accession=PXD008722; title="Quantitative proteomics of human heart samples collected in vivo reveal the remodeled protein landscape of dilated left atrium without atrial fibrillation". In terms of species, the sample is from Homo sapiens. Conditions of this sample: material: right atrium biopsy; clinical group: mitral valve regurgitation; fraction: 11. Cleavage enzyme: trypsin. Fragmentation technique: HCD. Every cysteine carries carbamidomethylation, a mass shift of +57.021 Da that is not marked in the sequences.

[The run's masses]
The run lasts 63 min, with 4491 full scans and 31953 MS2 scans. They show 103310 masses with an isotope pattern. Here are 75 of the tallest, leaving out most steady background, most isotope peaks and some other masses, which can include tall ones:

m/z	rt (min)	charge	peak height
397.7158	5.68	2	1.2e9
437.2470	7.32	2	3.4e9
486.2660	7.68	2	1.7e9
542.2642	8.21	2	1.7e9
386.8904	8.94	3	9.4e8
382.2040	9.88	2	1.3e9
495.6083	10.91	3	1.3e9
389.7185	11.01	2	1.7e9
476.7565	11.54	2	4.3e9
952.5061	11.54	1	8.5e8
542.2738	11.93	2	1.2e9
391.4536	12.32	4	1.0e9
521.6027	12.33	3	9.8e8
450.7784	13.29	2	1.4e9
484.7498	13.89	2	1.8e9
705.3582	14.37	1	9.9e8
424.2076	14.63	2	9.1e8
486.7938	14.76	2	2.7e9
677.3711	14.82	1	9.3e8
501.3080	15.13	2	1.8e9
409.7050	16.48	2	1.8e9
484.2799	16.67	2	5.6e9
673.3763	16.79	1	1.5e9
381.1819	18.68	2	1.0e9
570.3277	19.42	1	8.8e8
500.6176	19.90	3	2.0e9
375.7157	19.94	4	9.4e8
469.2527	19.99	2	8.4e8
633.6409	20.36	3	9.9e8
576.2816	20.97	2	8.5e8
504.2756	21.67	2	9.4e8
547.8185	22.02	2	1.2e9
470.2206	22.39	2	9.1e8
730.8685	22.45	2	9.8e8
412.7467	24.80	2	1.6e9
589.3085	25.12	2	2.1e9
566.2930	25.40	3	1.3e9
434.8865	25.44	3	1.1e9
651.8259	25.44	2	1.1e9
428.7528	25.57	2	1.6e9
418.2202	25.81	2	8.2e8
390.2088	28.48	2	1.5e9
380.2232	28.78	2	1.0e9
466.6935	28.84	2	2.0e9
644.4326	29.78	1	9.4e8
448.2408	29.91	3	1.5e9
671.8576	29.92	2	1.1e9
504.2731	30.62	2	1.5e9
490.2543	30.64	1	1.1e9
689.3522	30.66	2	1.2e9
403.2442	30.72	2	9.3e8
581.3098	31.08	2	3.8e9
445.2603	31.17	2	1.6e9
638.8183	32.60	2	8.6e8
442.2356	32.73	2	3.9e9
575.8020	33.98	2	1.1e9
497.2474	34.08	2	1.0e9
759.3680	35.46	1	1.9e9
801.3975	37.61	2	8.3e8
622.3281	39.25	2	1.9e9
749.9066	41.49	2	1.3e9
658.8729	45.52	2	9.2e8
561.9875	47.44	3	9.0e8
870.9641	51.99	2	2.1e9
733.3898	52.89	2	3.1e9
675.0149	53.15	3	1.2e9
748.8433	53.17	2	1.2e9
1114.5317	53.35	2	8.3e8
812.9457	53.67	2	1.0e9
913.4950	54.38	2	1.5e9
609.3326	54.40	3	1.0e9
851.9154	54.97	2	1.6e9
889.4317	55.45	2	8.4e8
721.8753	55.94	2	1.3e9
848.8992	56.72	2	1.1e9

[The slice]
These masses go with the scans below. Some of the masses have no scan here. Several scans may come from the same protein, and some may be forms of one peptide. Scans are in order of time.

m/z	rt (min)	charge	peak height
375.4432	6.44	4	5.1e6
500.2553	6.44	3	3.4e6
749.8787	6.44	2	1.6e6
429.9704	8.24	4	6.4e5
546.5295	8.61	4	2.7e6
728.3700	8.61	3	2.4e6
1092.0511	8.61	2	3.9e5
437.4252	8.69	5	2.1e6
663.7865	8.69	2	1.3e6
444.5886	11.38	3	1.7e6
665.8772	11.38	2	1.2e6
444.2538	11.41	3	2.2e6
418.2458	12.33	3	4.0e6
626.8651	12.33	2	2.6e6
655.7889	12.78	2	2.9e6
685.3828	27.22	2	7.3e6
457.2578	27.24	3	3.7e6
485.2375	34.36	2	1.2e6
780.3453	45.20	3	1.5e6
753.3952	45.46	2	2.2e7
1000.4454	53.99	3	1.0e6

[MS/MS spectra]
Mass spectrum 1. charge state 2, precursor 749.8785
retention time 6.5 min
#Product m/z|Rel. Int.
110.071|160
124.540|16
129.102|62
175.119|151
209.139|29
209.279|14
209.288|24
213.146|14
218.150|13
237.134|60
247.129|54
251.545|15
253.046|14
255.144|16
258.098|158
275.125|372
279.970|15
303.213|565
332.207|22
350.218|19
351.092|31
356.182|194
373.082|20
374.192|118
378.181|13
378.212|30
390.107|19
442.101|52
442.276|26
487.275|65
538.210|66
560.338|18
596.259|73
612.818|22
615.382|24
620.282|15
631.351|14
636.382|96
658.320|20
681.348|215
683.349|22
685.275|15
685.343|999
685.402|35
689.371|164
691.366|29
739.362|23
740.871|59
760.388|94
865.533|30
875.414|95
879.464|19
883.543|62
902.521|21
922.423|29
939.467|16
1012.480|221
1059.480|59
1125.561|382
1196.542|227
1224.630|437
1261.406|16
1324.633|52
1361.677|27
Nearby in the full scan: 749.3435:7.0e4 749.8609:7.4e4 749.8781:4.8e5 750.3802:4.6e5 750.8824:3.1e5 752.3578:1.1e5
Fragment ions: 175.119 is y1 +R; 303.213 is y2 +K; 631.351 is y5 +NVD; 760.388 is y6 +Q(deam); 875.414 is y7 +D; 1012.480 is y8 +H; 1125.561 is y9 +L; 1224.630 is y10 +V; 612.818 is y10++; 1361.677 is y11 +H; 681.348 is y11++; 275.125 is b2 +HH; 374.192 is b3 +V; 487.275 is b4 +L; 739.362 is b6 +HD; 1196.542 is b10; 1324.633 is b11 +K; 356.182 is b3-H2O; 247.129 is a2; 740.871 is parent-H2O++; 209.139 is int. HV-CO; 237.134 is int. HV; 350.218 is int. HVL; 110.071 is Imm-H
Rank 1: HHVLHDQ(deam)NVDKR
Probability correct: 0.98
Source protein: 2-oxoglutarate dehydrogenase complex component E1 (OGDH, Q02218)

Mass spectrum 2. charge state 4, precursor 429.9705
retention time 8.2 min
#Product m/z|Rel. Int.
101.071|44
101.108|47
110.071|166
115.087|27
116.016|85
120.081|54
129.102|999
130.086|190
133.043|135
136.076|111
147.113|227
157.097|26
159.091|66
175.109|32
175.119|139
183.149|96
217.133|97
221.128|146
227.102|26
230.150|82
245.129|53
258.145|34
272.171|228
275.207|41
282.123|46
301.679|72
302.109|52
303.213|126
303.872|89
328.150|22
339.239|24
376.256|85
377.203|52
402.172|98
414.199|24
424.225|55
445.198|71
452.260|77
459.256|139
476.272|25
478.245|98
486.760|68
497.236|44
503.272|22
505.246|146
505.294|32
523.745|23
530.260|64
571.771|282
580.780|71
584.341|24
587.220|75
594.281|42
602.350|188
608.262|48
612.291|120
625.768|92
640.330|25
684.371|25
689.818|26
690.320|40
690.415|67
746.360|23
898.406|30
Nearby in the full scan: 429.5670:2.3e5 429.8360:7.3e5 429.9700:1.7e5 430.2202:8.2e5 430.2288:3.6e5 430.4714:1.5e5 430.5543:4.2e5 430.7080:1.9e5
Fragment ions: 147.113 is y1 +K; 275.207 is y2 +K; 376.256 is y3 +T; 505.294 is y4 +E; 602.350 is y5 +P; 301.679 is y5++; 625.768 is y10++; 689.818 is y11++ +K; 746.360 is y12++ +L; 530.260 is y13+++ +P; 339.239 is b3 +KPL; 478.245 is b8++; 129.102 is y1-H2O; 130.086 is y1-NH3; 584.341 is y5-H2O; 101.108 is a1; 328.150 is int. PET; 133.043 is Imm-C(cam); 690.320 is y11++ iso1
Rank 1: KPLKPCCACPETKK
Probability correct: 0.99
Source protein: Cytochrome c oxidase copper chaperone (COX17, Q14061)

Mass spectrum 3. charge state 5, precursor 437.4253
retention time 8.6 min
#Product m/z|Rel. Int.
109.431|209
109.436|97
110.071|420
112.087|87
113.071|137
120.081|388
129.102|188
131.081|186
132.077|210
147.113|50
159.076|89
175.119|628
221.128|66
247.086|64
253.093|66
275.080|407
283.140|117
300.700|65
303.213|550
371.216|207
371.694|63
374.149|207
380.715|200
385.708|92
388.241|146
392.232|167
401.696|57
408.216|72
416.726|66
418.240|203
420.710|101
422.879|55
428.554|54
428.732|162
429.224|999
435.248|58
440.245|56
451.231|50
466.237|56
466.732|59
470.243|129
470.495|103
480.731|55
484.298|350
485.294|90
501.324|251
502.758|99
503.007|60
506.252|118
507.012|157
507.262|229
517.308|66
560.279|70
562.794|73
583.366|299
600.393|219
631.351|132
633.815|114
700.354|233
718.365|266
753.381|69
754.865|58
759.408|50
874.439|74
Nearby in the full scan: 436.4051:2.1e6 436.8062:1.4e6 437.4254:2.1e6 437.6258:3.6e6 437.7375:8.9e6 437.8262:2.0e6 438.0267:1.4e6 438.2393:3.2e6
Compared with scan 1, the neutral mass is about 684.35 Da heavier. Shared peaks include that scan's y1, y2 and y5.
Fragment ions: 175.119 is y1 +R; 303.213 is y2 +K; 418.240 is y3 +D; 517.308 is y4 +V; 631.351 is y5 +N; 759.408 is y6 +Q; 874.439 is y7 +D; 506.252 is y8++ +H; 562.794 is y9++ +L; 159.076 is b2 +GT; 480.731 is b8++; 371.694 is y6-NH3++; 131.081 is a2; 110.071 is Imm-H; 112.087 is Imm-R-NH3; 120.081 is Imm-F
Rank 1: GTFSHRHHVLHDQNVDKR
Probability correct: 0.99
Source protein: 2-oxoglutarate dehydrogenase complex component E1 (OGDH, Q02218)
Likely interfering peptide: NCVIGRR, charge 2, m/z 437.74; its peaks: 275.080 is b2; 374.149 is b3; 388.241 is y3; 501.324 is y4; 600.393 is y5; 700.354 is b6

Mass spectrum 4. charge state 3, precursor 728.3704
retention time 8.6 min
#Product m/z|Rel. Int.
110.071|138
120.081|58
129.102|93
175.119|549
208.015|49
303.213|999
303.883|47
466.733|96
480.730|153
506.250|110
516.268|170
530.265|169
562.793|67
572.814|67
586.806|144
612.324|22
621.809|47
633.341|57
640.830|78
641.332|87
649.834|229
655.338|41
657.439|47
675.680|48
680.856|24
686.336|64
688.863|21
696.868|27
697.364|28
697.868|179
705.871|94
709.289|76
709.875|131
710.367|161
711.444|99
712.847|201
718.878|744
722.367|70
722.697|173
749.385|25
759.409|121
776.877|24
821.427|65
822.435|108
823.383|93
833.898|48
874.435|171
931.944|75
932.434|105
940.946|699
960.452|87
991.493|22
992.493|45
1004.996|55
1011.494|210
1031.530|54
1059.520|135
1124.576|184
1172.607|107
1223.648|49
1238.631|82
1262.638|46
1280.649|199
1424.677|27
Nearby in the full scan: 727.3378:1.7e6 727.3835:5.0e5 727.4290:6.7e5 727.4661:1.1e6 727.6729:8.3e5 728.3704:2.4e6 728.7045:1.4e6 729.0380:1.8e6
Same neutral mass as scan 3, at another charge and at about the same time. Recurring here: scan 3's b8++, y1, y2, y6, y7, y8++ and y9++.
Fragment ions: 175.119 is y1 +R; 303.213 is y2 +K; 759.409 is y6; 874.435 is y7 +D; 1011.494 is y8 +H; 506.250 is y8++; 1124.576 is y9 +L; 562.793 is y9++; 1223.648 is y10 +V; 612.324 is y10++; 680.856 is y11++ +H; 749.385 is y12++ +H; 675.680 is y16+++; 686.336 is b6; 960.452 is b8 +HH; 480.730 is b8++; 1059.520 is b9 +V; 530.265 is b9++; 1172.607 is b10 +L; 586.806 is b10++; 655.338 is b11++ +H; 1424.677 is b12 +D; 712.847 is b12++; 776.877 is b13++ +Q; 833.898 is b14++ +N; 940.946 is b16++ +VD; 1004.996 is b17++ +K; 931.944 is b16-H2O++; 932.434 is b16-NH3++; 1031.530 is a9; 722.367 is parent-H2O+++; 722.697 is parent-NH3+++; 110.071 is Imm-H; 120.081 is Imm-F
Rank 1: GTFSHRHHVLHDQNVDKR
Probability correct: 0.99
Source protein: 2-oxoglutarate dehydrogenase complex component E1 (OGDH, Q02218)

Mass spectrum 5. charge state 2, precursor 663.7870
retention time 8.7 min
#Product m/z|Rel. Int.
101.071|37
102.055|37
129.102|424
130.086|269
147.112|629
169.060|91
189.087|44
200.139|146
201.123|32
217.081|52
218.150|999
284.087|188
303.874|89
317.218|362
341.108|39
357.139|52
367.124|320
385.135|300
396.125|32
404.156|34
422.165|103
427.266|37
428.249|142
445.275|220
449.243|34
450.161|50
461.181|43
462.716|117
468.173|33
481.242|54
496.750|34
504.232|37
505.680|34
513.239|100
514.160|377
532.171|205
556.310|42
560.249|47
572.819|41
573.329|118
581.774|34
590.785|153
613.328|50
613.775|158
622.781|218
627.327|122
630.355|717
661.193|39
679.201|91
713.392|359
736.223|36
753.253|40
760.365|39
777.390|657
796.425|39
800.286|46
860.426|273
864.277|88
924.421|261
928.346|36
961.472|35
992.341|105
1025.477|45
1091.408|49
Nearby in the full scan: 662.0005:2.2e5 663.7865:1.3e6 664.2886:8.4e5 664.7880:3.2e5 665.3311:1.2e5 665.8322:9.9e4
Fragment ions: 147.112 is y1 +K; 218.150 is y2 +A; 317.218 is y3 +V; 445.275 is y4 +Q; 573.329 is y5 +Q; 630.355 is y6 +G; 777.390 is y7 +M(ox); 924.421 is y8 +M(ox); 462.716 is y8++; 1025.477 is y9 +T; 513.239 is y9++; 129.102 is y1-H2O; 130.086 is y1-NH3; 200.139 is y2-H2O; 201.123 is y2-NH3; 427.266 is y4-H2O; 428.249 is y4-NH3; 556.310 is y5-NH3; 613.328 is y6-NH3; 713.392 is y7-CH4SO; 760.365 is y7-NH3; 860.426 is y8-CH4SO; 961.472 is y9-CH4SO; 481.242 is y9-CH4SO++; 504.232 is y9-H2O++; 169.060 is b2-H2O; 284.087 is b3-H2O; 385.135 is b4-H2O; 532.171 is b5-H2O; 679.201 is b6-H2O; 736.223 is b7-H2O; 864.277 is b8-H2O; 992.341 is b9-H2O; 1091.408 is b10-H2O; 102.055 is a1; 189.087 is int. DT-CO; 217.081 is int. DT; 396.125 is int. TM(ox)M(ox); 461.181 is int. M(ox)GQQ; 101.071 is Imm-Q
Rank 1: EGDTM(ox)M(ox)GQQVAK
Probability correct: 0.99
Source protein: Prostaglandin reductase 1 (PTGR1, Q14914)

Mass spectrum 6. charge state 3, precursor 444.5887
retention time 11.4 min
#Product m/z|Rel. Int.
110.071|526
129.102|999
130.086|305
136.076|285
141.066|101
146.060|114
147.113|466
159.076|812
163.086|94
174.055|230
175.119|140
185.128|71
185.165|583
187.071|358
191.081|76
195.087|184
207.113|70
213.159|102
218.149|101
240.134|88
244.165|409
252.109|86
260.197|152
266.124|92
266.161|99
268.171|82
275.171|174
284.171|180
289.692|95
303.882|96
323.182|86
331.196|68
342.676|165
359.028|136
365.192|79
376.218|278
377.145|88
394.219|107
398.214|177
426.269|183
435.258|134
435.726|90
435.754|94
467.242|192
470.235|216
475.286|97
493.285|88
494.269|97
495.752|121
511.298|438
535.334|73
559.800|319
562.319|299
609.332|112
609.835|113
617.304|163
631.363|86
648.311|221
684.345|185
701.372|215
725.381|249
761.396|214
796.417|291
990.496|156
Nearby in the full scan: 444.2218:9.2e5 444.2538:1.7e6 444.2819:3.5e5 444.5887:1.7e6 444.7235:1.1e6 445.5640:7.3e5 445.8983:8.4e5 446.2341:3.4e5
Fragment ions: 147.113 is y1 +K; 218.149 is y2 +A; 275.171 is y3 +G; 376.218 is y4 +T; 475.286 is y5 +V; 562.319 is y6 +S; 725.381 is y7 +Y; 796.417 is y8 +A; 467.242 is y9++ +H; 990.496 is y10 +G; 495.752 is y10++; 559.800 is y11++ +K; 609.332 is y12++ +V; 213.159 is b2 +LV; 535.334 is b5 +KGH; 268.171 is b5++; 129.102 is y1-H2O; 130.086 is y1-NH3; 185.165 is a2; 266.124 is int. GHA; 323.182 is int. KGH; 394.219 is int. KGHA; 110.071 is Imm-H; 136.076 is Imm-Y; 609.835 is y12++ iso1
Rank 1: LVKGHAYSVTGAK at M+1
Probability correct: 0.99
Source protein: Calpain-1 catalytic subunit (CAPN1, P07384)

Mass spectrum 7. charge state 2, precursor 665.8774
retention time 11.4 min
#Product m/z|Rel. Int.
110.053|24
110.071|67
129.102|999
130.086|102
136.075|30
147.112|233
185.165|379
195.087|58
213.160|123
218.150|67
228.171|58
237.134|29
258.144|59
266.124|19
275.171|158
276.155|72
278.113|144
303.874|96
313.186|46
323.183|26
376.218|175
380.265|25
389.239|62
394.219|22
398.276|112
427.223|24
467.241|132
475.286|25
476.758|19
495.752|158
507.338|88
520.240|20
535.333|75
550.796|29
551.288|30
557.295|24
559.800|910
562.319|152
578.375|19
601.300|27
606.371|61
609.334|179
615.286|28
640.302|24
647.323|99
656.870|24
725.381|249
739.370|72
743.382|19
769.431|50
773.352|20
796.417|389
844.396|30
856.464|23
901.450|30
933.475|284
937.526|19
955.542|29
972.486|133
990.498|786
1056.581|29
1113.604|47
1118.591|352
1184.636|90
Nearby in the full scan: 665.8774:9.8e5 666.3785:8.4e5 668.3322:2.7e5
Fragment ions: 147.112 is y1 +K; 218.150 is y2 +A; 275.171 is y3 +G; 376.218 is y4 +T; 475.286 is y5 +V; 562.319 is y6 +S; 725.381 is y7 +Y; 796.417 is y8 +A; 933.475 is y9 +H; 467.241 is y9++; 990.498 is y10 +G; 495.752 is y10++; 1118.591 is y11 +K; 559.800 is y11++; 609.334 is y12++ +V; 213.160 is b2 +LV; 398.276 is b4 +KG; 535.333 is b5 +H; 606.371 is b6 +A; 769.431 is b7 +Y; 856.464 is b8 +S; 955.542 is b9 +V; 1056.581 is b10 +T; 1113.604 is b11 +G; 1184.636 is b12 +A; 129.102 is y1-H2O; 130.086 is y1-NH3; 258.144 is y3-NH3; 972.486 is y10-H2O; 550.796 is y11-H2O++; 551.288 is y11-NH3++; 380.265 is b4-H2O; 937.526 is b9-H2O; 185.165 is a2; 507.338 is a5; 578.375 is a6; 656.870 is parent-H2O++; 195.087 is int. GH; 228.171 is int. VK; 266.124 is int. GHA; 323.183 is int. KGH; 394.219 is int. KGHA; 110.071 is Imm-H; 136.075 is Imm-Y
Rank 1: LVKGHAYSVTGAK
Probability correct: 0.99
Source protein: Calpain-1 catalytic subunit (CAPN1, P07384)

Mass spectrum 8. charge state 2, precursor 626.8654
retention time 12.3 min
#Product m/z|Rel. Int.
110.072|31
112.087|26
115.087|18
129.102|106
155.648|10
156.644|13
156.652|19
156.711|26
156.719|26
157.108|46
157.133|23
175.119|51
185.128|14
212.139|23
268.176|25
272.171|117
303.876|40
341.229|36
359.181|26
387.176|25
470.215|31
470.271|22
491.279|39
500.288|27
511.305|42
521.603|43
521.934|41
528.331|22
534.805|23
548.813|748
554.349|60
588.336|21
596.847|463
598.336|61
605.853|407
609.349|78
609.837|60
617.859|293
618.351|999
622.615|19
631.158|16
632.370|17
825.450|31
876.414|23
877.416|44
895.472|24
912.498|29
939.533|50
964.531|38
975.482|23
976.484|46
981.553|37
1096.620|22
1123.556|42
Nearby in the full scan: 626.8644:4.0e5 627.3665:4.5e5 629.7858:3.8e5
Fragment ions: 175.119 is y1 +R; 272.171 is y2 +P; 912.498 is y7; 534.805 is y8++ +R; 185.128 is b2 +AL; 341.229 is b3 +R; 470.271 is b4 +E; 598.336 is b5 +Q; 825.450 is b7 +LN; 981.553 is b8 +R; 491.279 is b8++; 157.108 is y1-H2O; 895.472 is y7-NH3; 964.531 is b8-NH3; 157.133 is a2; 617.859 is parent-H2O++; 618.351 is parent-NH3++; 112.087 is Imm-R-NH3
Rank 1: ALREQLNRPR
Probability correct: 0.99
Source protein: Small ribosomal subunit protein mS34 (MRPS34, P82930)

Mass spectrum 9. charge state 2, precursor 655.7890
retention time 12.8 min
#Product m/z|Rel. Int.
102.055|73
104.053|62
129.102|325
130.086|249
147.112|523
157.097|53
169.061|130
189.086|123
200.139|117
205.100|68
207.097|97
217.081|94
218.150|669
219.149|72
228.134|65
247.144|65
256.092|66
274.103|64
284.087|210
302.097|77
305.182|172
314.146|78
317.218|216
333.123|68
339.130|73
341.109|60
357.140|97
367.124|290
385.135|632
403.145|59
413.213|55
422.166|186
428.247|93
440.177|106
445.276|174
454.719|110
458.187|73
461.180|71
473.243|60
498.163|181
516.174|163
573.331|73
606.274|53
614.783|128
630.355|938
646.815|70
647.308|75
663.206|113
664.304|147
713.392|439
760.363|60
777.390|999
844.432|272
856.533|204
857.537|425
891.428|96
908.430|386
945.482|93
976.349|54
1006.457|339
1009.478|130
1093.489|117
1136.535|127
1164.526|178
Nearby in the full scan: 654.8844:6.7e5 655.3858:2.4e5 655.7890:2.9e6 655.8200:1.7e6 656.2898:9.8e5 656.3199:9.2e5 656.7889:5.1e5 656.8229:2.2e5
Against scan 5, the neutral mass is about 16.00 Da lighter. Shared peaks include scan 5's y1, y2, y3, y4, y5, y6 and y7. Shifted by that mass, divided by the ion's charge: scan 5's y8 to 908.430, y8++ to 454.719, y9 to 1009.478.
Fragment ions: 147.112 is y1 +K; 218.150 is y2 +A; 317.218 is y3 +V; 445.276 is y4 +Q; 573.331 is y5 +Q; 630.355 is y6 +G; 777.390 is y7 +M(ox); 908.430 is y8 +M; 454.719 is y8++; 1009.478 is y9 +T; 302.097 is b3 +EGD; 403.145 is b4 +T; 129.102 is y1-H2O; 130.086 is y1-NH3; 200.139 is y2-H2O; 428.247 is y4-NH3; 713.392 is y7-CH4SO; 760.363 is y7-NH3; 844.432 is y8-CH4SO; 945.482 is y9-CH4SO; 169.061 is b2-H2O; 284.087 is b3-H2O; 385.135 is b4-H2O; 516.174 is b5-H2O; 663.206 is b6-H2O; 976.349 is b9-H2O; 102.055 is a1; 274.103 is a3; 189.086 is int. DT-CO; 217.081 is int. DT; 228.134 is int. QV; 314.146 is int. GQQ; 333.123 is int. M(ox)GQ; 413.213 is int. GQQV; 461.180 is int. M(ox)GQQ; 104.053 is Imm-M
Rank 1: EGDTMM(ox)GQQVAK
Probability correct: 0.99
Source protein: Prostaglandin reductase 1 (PTGR1, Q14914)
Likely interfering peptide: SREYQLNDSAK, charge 2, m/z 655.82; its peaks: 305.182 is y3; 664.304 is b5; 891.428 is b7; 1006.457 is b8; 1093.489 is b9; 1164.526 is b10

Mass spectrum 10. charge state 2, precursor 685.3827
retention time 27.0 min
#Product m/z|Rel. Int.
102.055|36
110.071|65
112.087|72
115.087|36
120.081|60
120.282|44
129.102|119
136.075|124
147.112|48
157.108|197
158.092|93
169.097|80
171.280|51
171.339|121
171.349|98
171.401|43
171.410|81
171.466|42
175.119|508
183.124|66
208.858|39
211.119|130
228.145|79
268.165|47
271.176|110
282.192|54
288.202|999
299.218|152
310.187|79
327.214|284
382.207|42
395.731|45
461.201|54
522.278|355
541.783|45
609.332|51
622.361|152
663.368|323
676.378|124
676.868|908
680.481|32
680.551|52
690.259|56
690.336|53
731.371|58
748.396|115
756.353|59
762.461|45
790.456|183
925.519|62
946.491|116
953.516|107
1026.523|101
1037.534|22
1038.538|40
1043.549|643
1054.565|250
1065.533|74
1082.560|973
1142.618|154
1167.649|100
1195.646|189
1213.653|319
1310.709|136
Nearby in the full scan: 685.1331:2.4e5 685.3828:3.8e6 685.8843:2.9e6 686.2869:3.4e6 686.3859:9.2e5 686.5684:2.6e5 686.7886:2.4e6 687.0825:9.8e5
Fragment ions: 175.119 is y1 +R; 288.202 is y2 +L; 748.396 is y6; 946.491 is y8 +PT; 1043.549 is y9 +P; 522.278 is y9++; 1142.618 is y10 +V; 1213.653 is y11 +A; 228.145 is b2 +RA; 327.214 is b3 +V; 622.361 is b6 +PPT; 790.456 is b8 +PA; 395.731 is b8++; 953.516 is b9 +Y; 1082.560 is b10 +E; 541.783 is b10++; 1195.646 is b11 +L; 157.108 is y1-H2O; 158.092 is y1-NH3; 271.176 is y2-NH3; 731.371 is y6-NH3; 1026.523 is y9-NH3; 211.119 is b2-NH3; 310.187 is b3-NH3; 1065.533 is b10-NH3; 299.218 is a3; 762.461 is a8; 925.519 is a9; 1054.565 is a10; 1167.649 is a11; 676.378 is parent-H2O++; 676.868 is parent-NH3++; 169.097 is int. PA; 268.165 is int. AVP; 461.201 is int. PAYE; 102.055 is Imm-E; 112.087 is Imm-R-NH3; 136.075 is Imm-Y
Rank 1: RAVPPTPAYELR
Probability correct: 0.99
Source protein: Malonyl-CoA decarboxylase, mitochondrial (MLYCD, O95822)

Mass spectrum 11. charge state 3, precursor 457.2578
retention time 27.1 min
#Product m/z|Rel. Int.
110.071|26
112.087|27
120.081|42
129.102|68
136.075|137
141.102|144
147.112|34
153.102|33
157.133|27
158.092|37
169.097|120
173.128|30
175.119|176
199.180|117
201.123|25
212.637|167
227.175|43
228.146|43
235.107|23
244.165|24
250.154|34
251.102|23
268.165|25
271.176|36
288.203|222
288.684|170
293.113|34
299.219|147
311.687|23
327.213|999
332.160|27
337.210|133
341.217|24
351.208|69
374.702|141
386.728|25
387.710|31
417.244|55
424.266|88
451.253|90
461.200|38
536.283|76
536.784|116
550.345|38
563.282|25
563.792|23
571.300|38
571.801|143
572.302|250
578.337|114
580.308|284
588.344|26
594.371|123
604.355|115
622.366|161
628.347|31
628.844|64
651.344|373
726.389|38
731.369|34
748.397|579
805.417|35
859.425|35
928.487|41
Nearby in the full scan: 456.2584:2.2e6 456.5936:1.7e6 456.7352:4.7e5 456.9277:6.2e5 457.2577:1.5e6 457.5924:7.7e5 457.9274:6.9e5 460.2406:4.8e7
The same neutral mass as scan 10, at another charge and at about the same time. Shared peaks include that scan's b2, b3, b6, y1, y2 and y6.
Fragment ions: 175.119 is y1 +R; 288.203 is y2 +L; 417.244 is y3 +E; 580.308 is y4 +Y; 651.344 is y5 +A; 748.397 is y6 +P; 374.702 is y6++; 228.146 is b2 +RA; 327.213 is b3 +V; 424.266 is b4 +P; 212.637 is b4++; 622.366 is b6 +PT; 311.687 is b6++; 158.092 is y1-NH3; 271.176 is y2-NH3; 563.282 is y4-NH3; 731.369 is y6-NH3; 928.487 is y8-H2O; 604.355 is b6-H2O; 351.208 is b7-H2O++; 386.728 is b8-H2O++; 299.219 is a3; 594.371 is a6; 451.253 is parent-H2O+++; 141.102 is int. PA-CO; 169.097 is int. PA; 235.107 is int. AY; 268.165 is int. AVP; 293.113 is int. YE; 332.160 is int. PAY; 461.200 is int. PAYE; 112.087 is Imm-R-NH3; 136.075 is Imm-Y
Rank 1: RAVPPTPAYELR
Probability correct: 0.99
Source protein: Malonyl-CoA decarboxylase, mitochondrial (MLYCD, O95822)

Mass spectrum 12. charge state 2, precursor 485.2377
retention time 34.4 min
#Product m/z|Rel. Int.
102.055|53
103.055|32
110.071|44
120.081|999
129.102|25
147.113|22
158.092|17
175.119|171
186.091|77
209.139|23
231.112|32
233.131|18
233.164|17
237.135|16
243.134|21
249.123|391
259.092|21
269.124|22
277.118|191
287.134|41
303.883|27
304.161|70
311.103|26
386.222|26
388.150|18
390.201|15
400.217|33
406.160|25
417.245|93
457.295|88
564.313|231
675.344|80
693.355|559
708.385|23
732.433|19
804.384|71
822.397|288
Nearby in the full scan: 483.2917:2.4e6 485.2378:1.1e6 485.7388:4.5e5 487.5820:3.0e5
Fragment ions: 175.119 is y1 +R; 304.161 is y2 +Q(deam); 417.245 is y3 +L; 564.313 is y4 +F; 693.355 is y5 +E; 822.397 is y6 +E; 277.118 is b2 +FE; 406.160 is b3 +E; 158.092 is y1-NH3; 287.134 is y2-NH3; 400.217 is y3-NH3; 675.344 is y5-H2O; 804.384 is y6-H2O; 388.150 is b3-H2O; 249.123 is a2; 243.134 is int. LQ(deam); 259.092 is int. EE; 390.201 is int. EFL; 102.055 is Imm-E; 120.081 is Imm-F
Rank 1: FEEFLQ(deam)R
Probability correct: 0.99
Source protein: 2-oxoglutarate dehydrogenase complex component E1 (OGDH, Q02218)

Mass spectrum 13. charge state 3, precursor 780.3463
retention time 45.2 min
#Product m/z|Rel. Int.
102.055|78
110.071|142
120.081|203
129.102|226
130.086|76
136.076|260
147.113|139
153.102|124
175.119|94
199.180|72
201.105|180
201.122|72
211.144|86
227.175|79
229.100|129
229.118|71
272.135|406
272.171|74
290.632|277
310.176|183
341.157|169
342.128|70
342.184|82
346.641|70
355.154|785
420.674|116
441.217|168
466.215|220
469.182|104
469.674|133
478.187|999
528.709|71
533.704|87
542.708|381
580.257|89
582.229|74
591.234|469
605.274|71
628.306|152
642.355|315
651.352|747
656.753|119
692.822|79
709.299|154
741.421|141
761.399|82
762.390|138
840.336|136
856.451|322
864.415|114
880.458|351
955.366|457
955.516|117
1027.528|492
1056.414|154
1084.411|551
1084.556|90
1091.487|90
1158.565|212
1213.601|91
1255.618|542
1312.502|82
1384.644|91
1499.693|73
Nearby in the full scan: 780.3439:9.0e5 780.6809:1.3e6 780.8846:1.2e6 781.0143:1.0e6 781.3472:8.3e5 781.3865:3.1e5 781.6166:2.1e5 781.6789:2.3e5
Fragment ions: 147.113 is y1 +K; 310.176 is y2 +Y; 441.217 is y3 +M; 651.352 is y5 +PL; 880.458 is y7 +TQ; 1027.528 is y8 +F; 1158.565 is y9 +M; 1255.618 is y10 +P; 1499.693 is y12 +DE; 272.135 is b2 +RN(deam); 466.215 is b4 +GH; 580.257 is b5 +N; 290.632 is b5++; 709.299 is b6 +E; 355.154 is b6++; 840.336 is b7 +M; 420.674 is b7++; 955.366 is b8 +D; 478.187 is b8++; 1084.411 is b9 +E; 542.708 is b9++; 591.234 is b10++ +P; 1312.502 is b11 +M; 656.753 is b11++; 129.102 is y1-H2O; 130.086 is y1-NH3; 762.390 is y6-NH3; 346.641 is b6-NH3++; 469.182 is b8-H2O++; 469.674 is b8-NH3++; 533.704 is b9-H2O++; 582.229 is b10-H2O++; 1056.414 is a9; 201.105 is int. PM-CO; 211.144 is int. PL; 229.100 is int. PM; 342.128 is int. DEP; 342.184 is int. PLM; 605.274 is int. PMFTQ; 102.055 is Imm-E; 110.071 is Imm-H; 120.081 is Imm-F; 136.076 is Imm-Y
Rank 1: RN(deam)GHNEMDEPMFTQPLMYK
Probability correct: 0.90
Source protein: 2-oxoglutarate dehydrogenase complex component E1 (OGDH, Q02218)

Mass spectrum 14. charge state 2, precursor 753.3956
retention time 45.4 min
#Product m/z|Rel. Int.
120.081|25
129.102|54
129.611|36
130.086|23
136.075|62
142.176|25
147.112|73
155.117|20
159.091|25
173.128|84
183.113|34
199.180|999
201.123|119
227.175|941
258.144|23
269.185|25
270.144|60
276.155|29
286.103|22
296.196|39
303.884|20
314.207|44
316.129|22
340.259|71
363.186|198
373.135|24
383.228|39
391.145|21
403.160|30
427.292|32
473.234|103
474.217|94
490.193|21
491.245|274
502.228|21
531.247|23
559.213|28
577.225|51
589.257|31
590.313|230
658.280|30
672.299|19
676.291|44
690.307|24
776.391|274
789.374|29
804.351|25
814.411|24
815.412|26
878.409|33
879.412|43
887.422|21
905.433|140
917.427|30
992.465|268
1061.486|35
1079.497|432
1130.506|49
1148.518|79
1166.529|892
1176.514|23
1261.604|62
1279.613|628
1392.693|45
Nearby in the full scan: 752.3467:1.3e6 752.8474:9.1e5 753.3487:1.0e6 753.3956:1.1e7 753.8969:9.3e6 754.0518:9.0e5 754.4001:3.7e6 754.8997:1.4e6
Fragment ions: 147.112 is y1 +K; 276.155 is y2 +E; 363.186 is y3 +S; 491.245 is y4 +Q; 590.313 is y5 +V; 776.391 is y6 +W; 905.433 is y7 +E; 992.465 is y8 +S; 1079.497 is y9 +S; 1166.529 is y10 +S; 1279.613 is y11 +L; 1392.693 is y12 +L; 227.175 is b2 +LL; 340.259 is b3 +L; 427.292 is b4 +S; 129.102 is y1-H2O; 130.086 is y1-NH3; 258.144 is y2-H2O; 473.234 is y4-H2O; 474.217 is y4-NH3; 887.422 is y7-H2O; 1061.486 is y9-H2O; 531.247 is y9-H2O++; 1148.518 is y10-H2O; 1261.604 is y11-H2O; 199.180 is a2; 173.128 is int. LS-CO; 183.113 is int. LS-H2O; 201.123 is int. LS; 296.196 is int. LLS-H2O; 314.207 is int. LLS; 316.129 is int. EW; 391.145 is int. SSSE; 403.160 is int. SEW; 490.193 is int. SSEW; 502.228 is int. SEWV; 159.091 is Imm-W
Rank 1: LLLSSSEWVQSEK
Probability correct: 0.99
Source protein: Malonyl-CoA decarboxylase, mitochondrial (MLYCD, O95822)

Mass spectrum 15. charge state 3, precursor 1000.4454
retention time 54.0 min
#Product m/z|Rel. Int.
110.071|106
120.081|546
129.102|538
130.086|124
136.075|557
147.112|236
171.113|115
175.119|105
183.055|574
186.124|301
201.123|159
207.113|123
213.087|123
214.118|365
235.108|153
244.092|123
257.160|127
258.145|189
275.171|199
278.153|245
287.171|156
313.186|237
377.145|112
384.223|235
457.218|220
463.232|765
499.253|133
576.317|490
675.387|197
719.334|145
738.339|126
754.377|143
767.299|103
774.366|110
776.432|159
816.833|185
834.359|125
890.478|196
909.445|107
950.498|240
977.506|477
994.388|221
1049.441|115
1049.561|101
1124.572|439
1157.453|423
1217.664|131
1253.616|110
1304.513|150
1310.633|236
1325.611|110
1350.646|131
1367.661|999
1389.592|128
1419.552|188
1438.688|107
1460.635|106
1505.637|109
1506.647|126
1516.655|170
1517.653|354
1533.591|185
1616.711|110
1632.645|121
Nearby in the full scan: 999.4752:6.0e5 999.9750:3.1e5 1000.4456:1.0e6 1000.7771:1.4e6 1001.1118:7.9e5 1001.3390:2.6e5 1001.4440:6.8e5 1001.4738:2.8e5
Fragment ions: 147.112 is y1 +K; 278.153 is y2 +M; 463.232 is y4 +GQ; 576.317 is y5 +I; 675.387 is y6 +V; 776.432 is y7 +T; 890.478 is y8 +N; 977.506 is y9 +S; 1124.572 is y10 +F; 1253.616 is y11 +E; 1310.633 is y12 +G; 1367.661 is y13 +G; 287.171 is b3 +KAS; 384.223 is b4 +P; 499.253 is b5 +D; 719.334 is b7 +GY; 834.359 is b8 +D; 994.388 is b9 +C; 1157.453 is b10 +Y; 1304.513 is b11 +F; 1419.552 is b12 +D; 1533.591 is b13 +N; 767.299 is b13++; 816.833 is b14++ +V; 129.102 is y1-H2O; 130.086 is y1-NH3; 171.113 is int. IG; 186.124 is int. NV-CO; 201.123 is int. TV; 207.113 is int. FS-CO; 213.087 is int. PD; 214.118 is int. NV; 235.108 is int. FS; 244.092 is int. GGE; 377.145 is int. FDN; 120.081 is Imm-F; 136.075 is Imm-Y
Rank 1: KASPDGYDCYFDNVGGEFSNTVIGQMK
Probability correct: 0.99
Source protein: Prostaglandin reductase 1 (PTGR1, Q14914)

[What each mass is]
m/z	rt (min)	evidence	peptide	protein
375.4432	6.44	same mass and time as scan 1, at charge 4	HHVLHDQ(deam)NVDKR	OGDH
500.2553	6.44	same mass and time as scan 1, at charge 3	HHVLHDQ(deam)NVDKR	OGDH
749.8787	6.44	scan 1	HHVLHDQ(deam)NVDKR	OGDH
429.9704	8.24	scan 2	KPLKPCCACPETKK	COX17
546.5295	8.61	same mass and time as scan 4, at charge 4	GTFSHRHHVLHDQNVDKR	OGDH
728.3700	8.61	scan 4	GTFSHRHHVLHDQNVDKR	OGDH
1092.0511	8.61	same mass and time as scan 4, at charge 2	GTFSHRHHVLHDQNVDKR	OGDH
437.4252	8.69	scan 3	GTFSHRHHVLHDQNVDKR	OGDH
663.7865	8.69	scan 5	EGDTM(ox)M(ox)GQQVAK	PTGR1
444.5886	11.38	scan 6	LVKGHAYSVTGAK at M+1	CAPN1
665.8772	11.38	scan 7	LVKGHAYSVTGAK	CAPN1
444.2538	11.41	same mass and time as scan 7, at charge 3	LVKGHAYSVTGAK	CAPN1
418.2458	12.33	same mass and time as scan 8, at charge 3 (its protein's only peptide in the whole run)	ALREQLNRPR	MRPS34 (rests on one peptide)
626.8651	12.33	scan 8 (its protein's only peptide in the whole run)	ALREQLNRPR	MRPS34 (rests on one peptide)
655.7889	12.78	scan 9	EGDTMM(ox)GQQVAK	PTGR1
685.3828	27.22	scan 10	RAVPPTPAYELR	MLYCD
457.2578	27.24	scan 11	RAVPPTPAYELR	MLYCD
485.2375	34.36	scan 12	FEEFLQ(deam)R	OGDH
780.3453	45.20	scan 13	RN(deam)GHNEMDEPMFTQPLMYK	OGDH
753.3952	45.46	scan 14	LLLSSSEWVQSEK	MLYCD
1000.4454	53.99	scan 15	KASPDGYDCYFDNVGGEFSNTVIGQMK	PTGR1

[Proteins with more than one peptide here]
- Scans 1, 3, 4, 12 and 13: 4 peptides of 2-oxoglutarate dehydrogenase complex component E1 (OGDH, Q02218). These scans cover residues 264-270, 510-528 and 681-698 of its 1023 residues.
- Scans 5, 9 and 15: 2 peptides of Prostaglandin reductase 1 (PTGR1, Q14914). These scans cover residues 59-70 and 205-231 of its 329 residues.
- Scans 10, 11 and 14: 2 peptides of Malonyl-CoA decarboxylase, mitochondrial (MLYCD, O95822). These scans cover residues 46-57 and 377-389 of its 493 residues.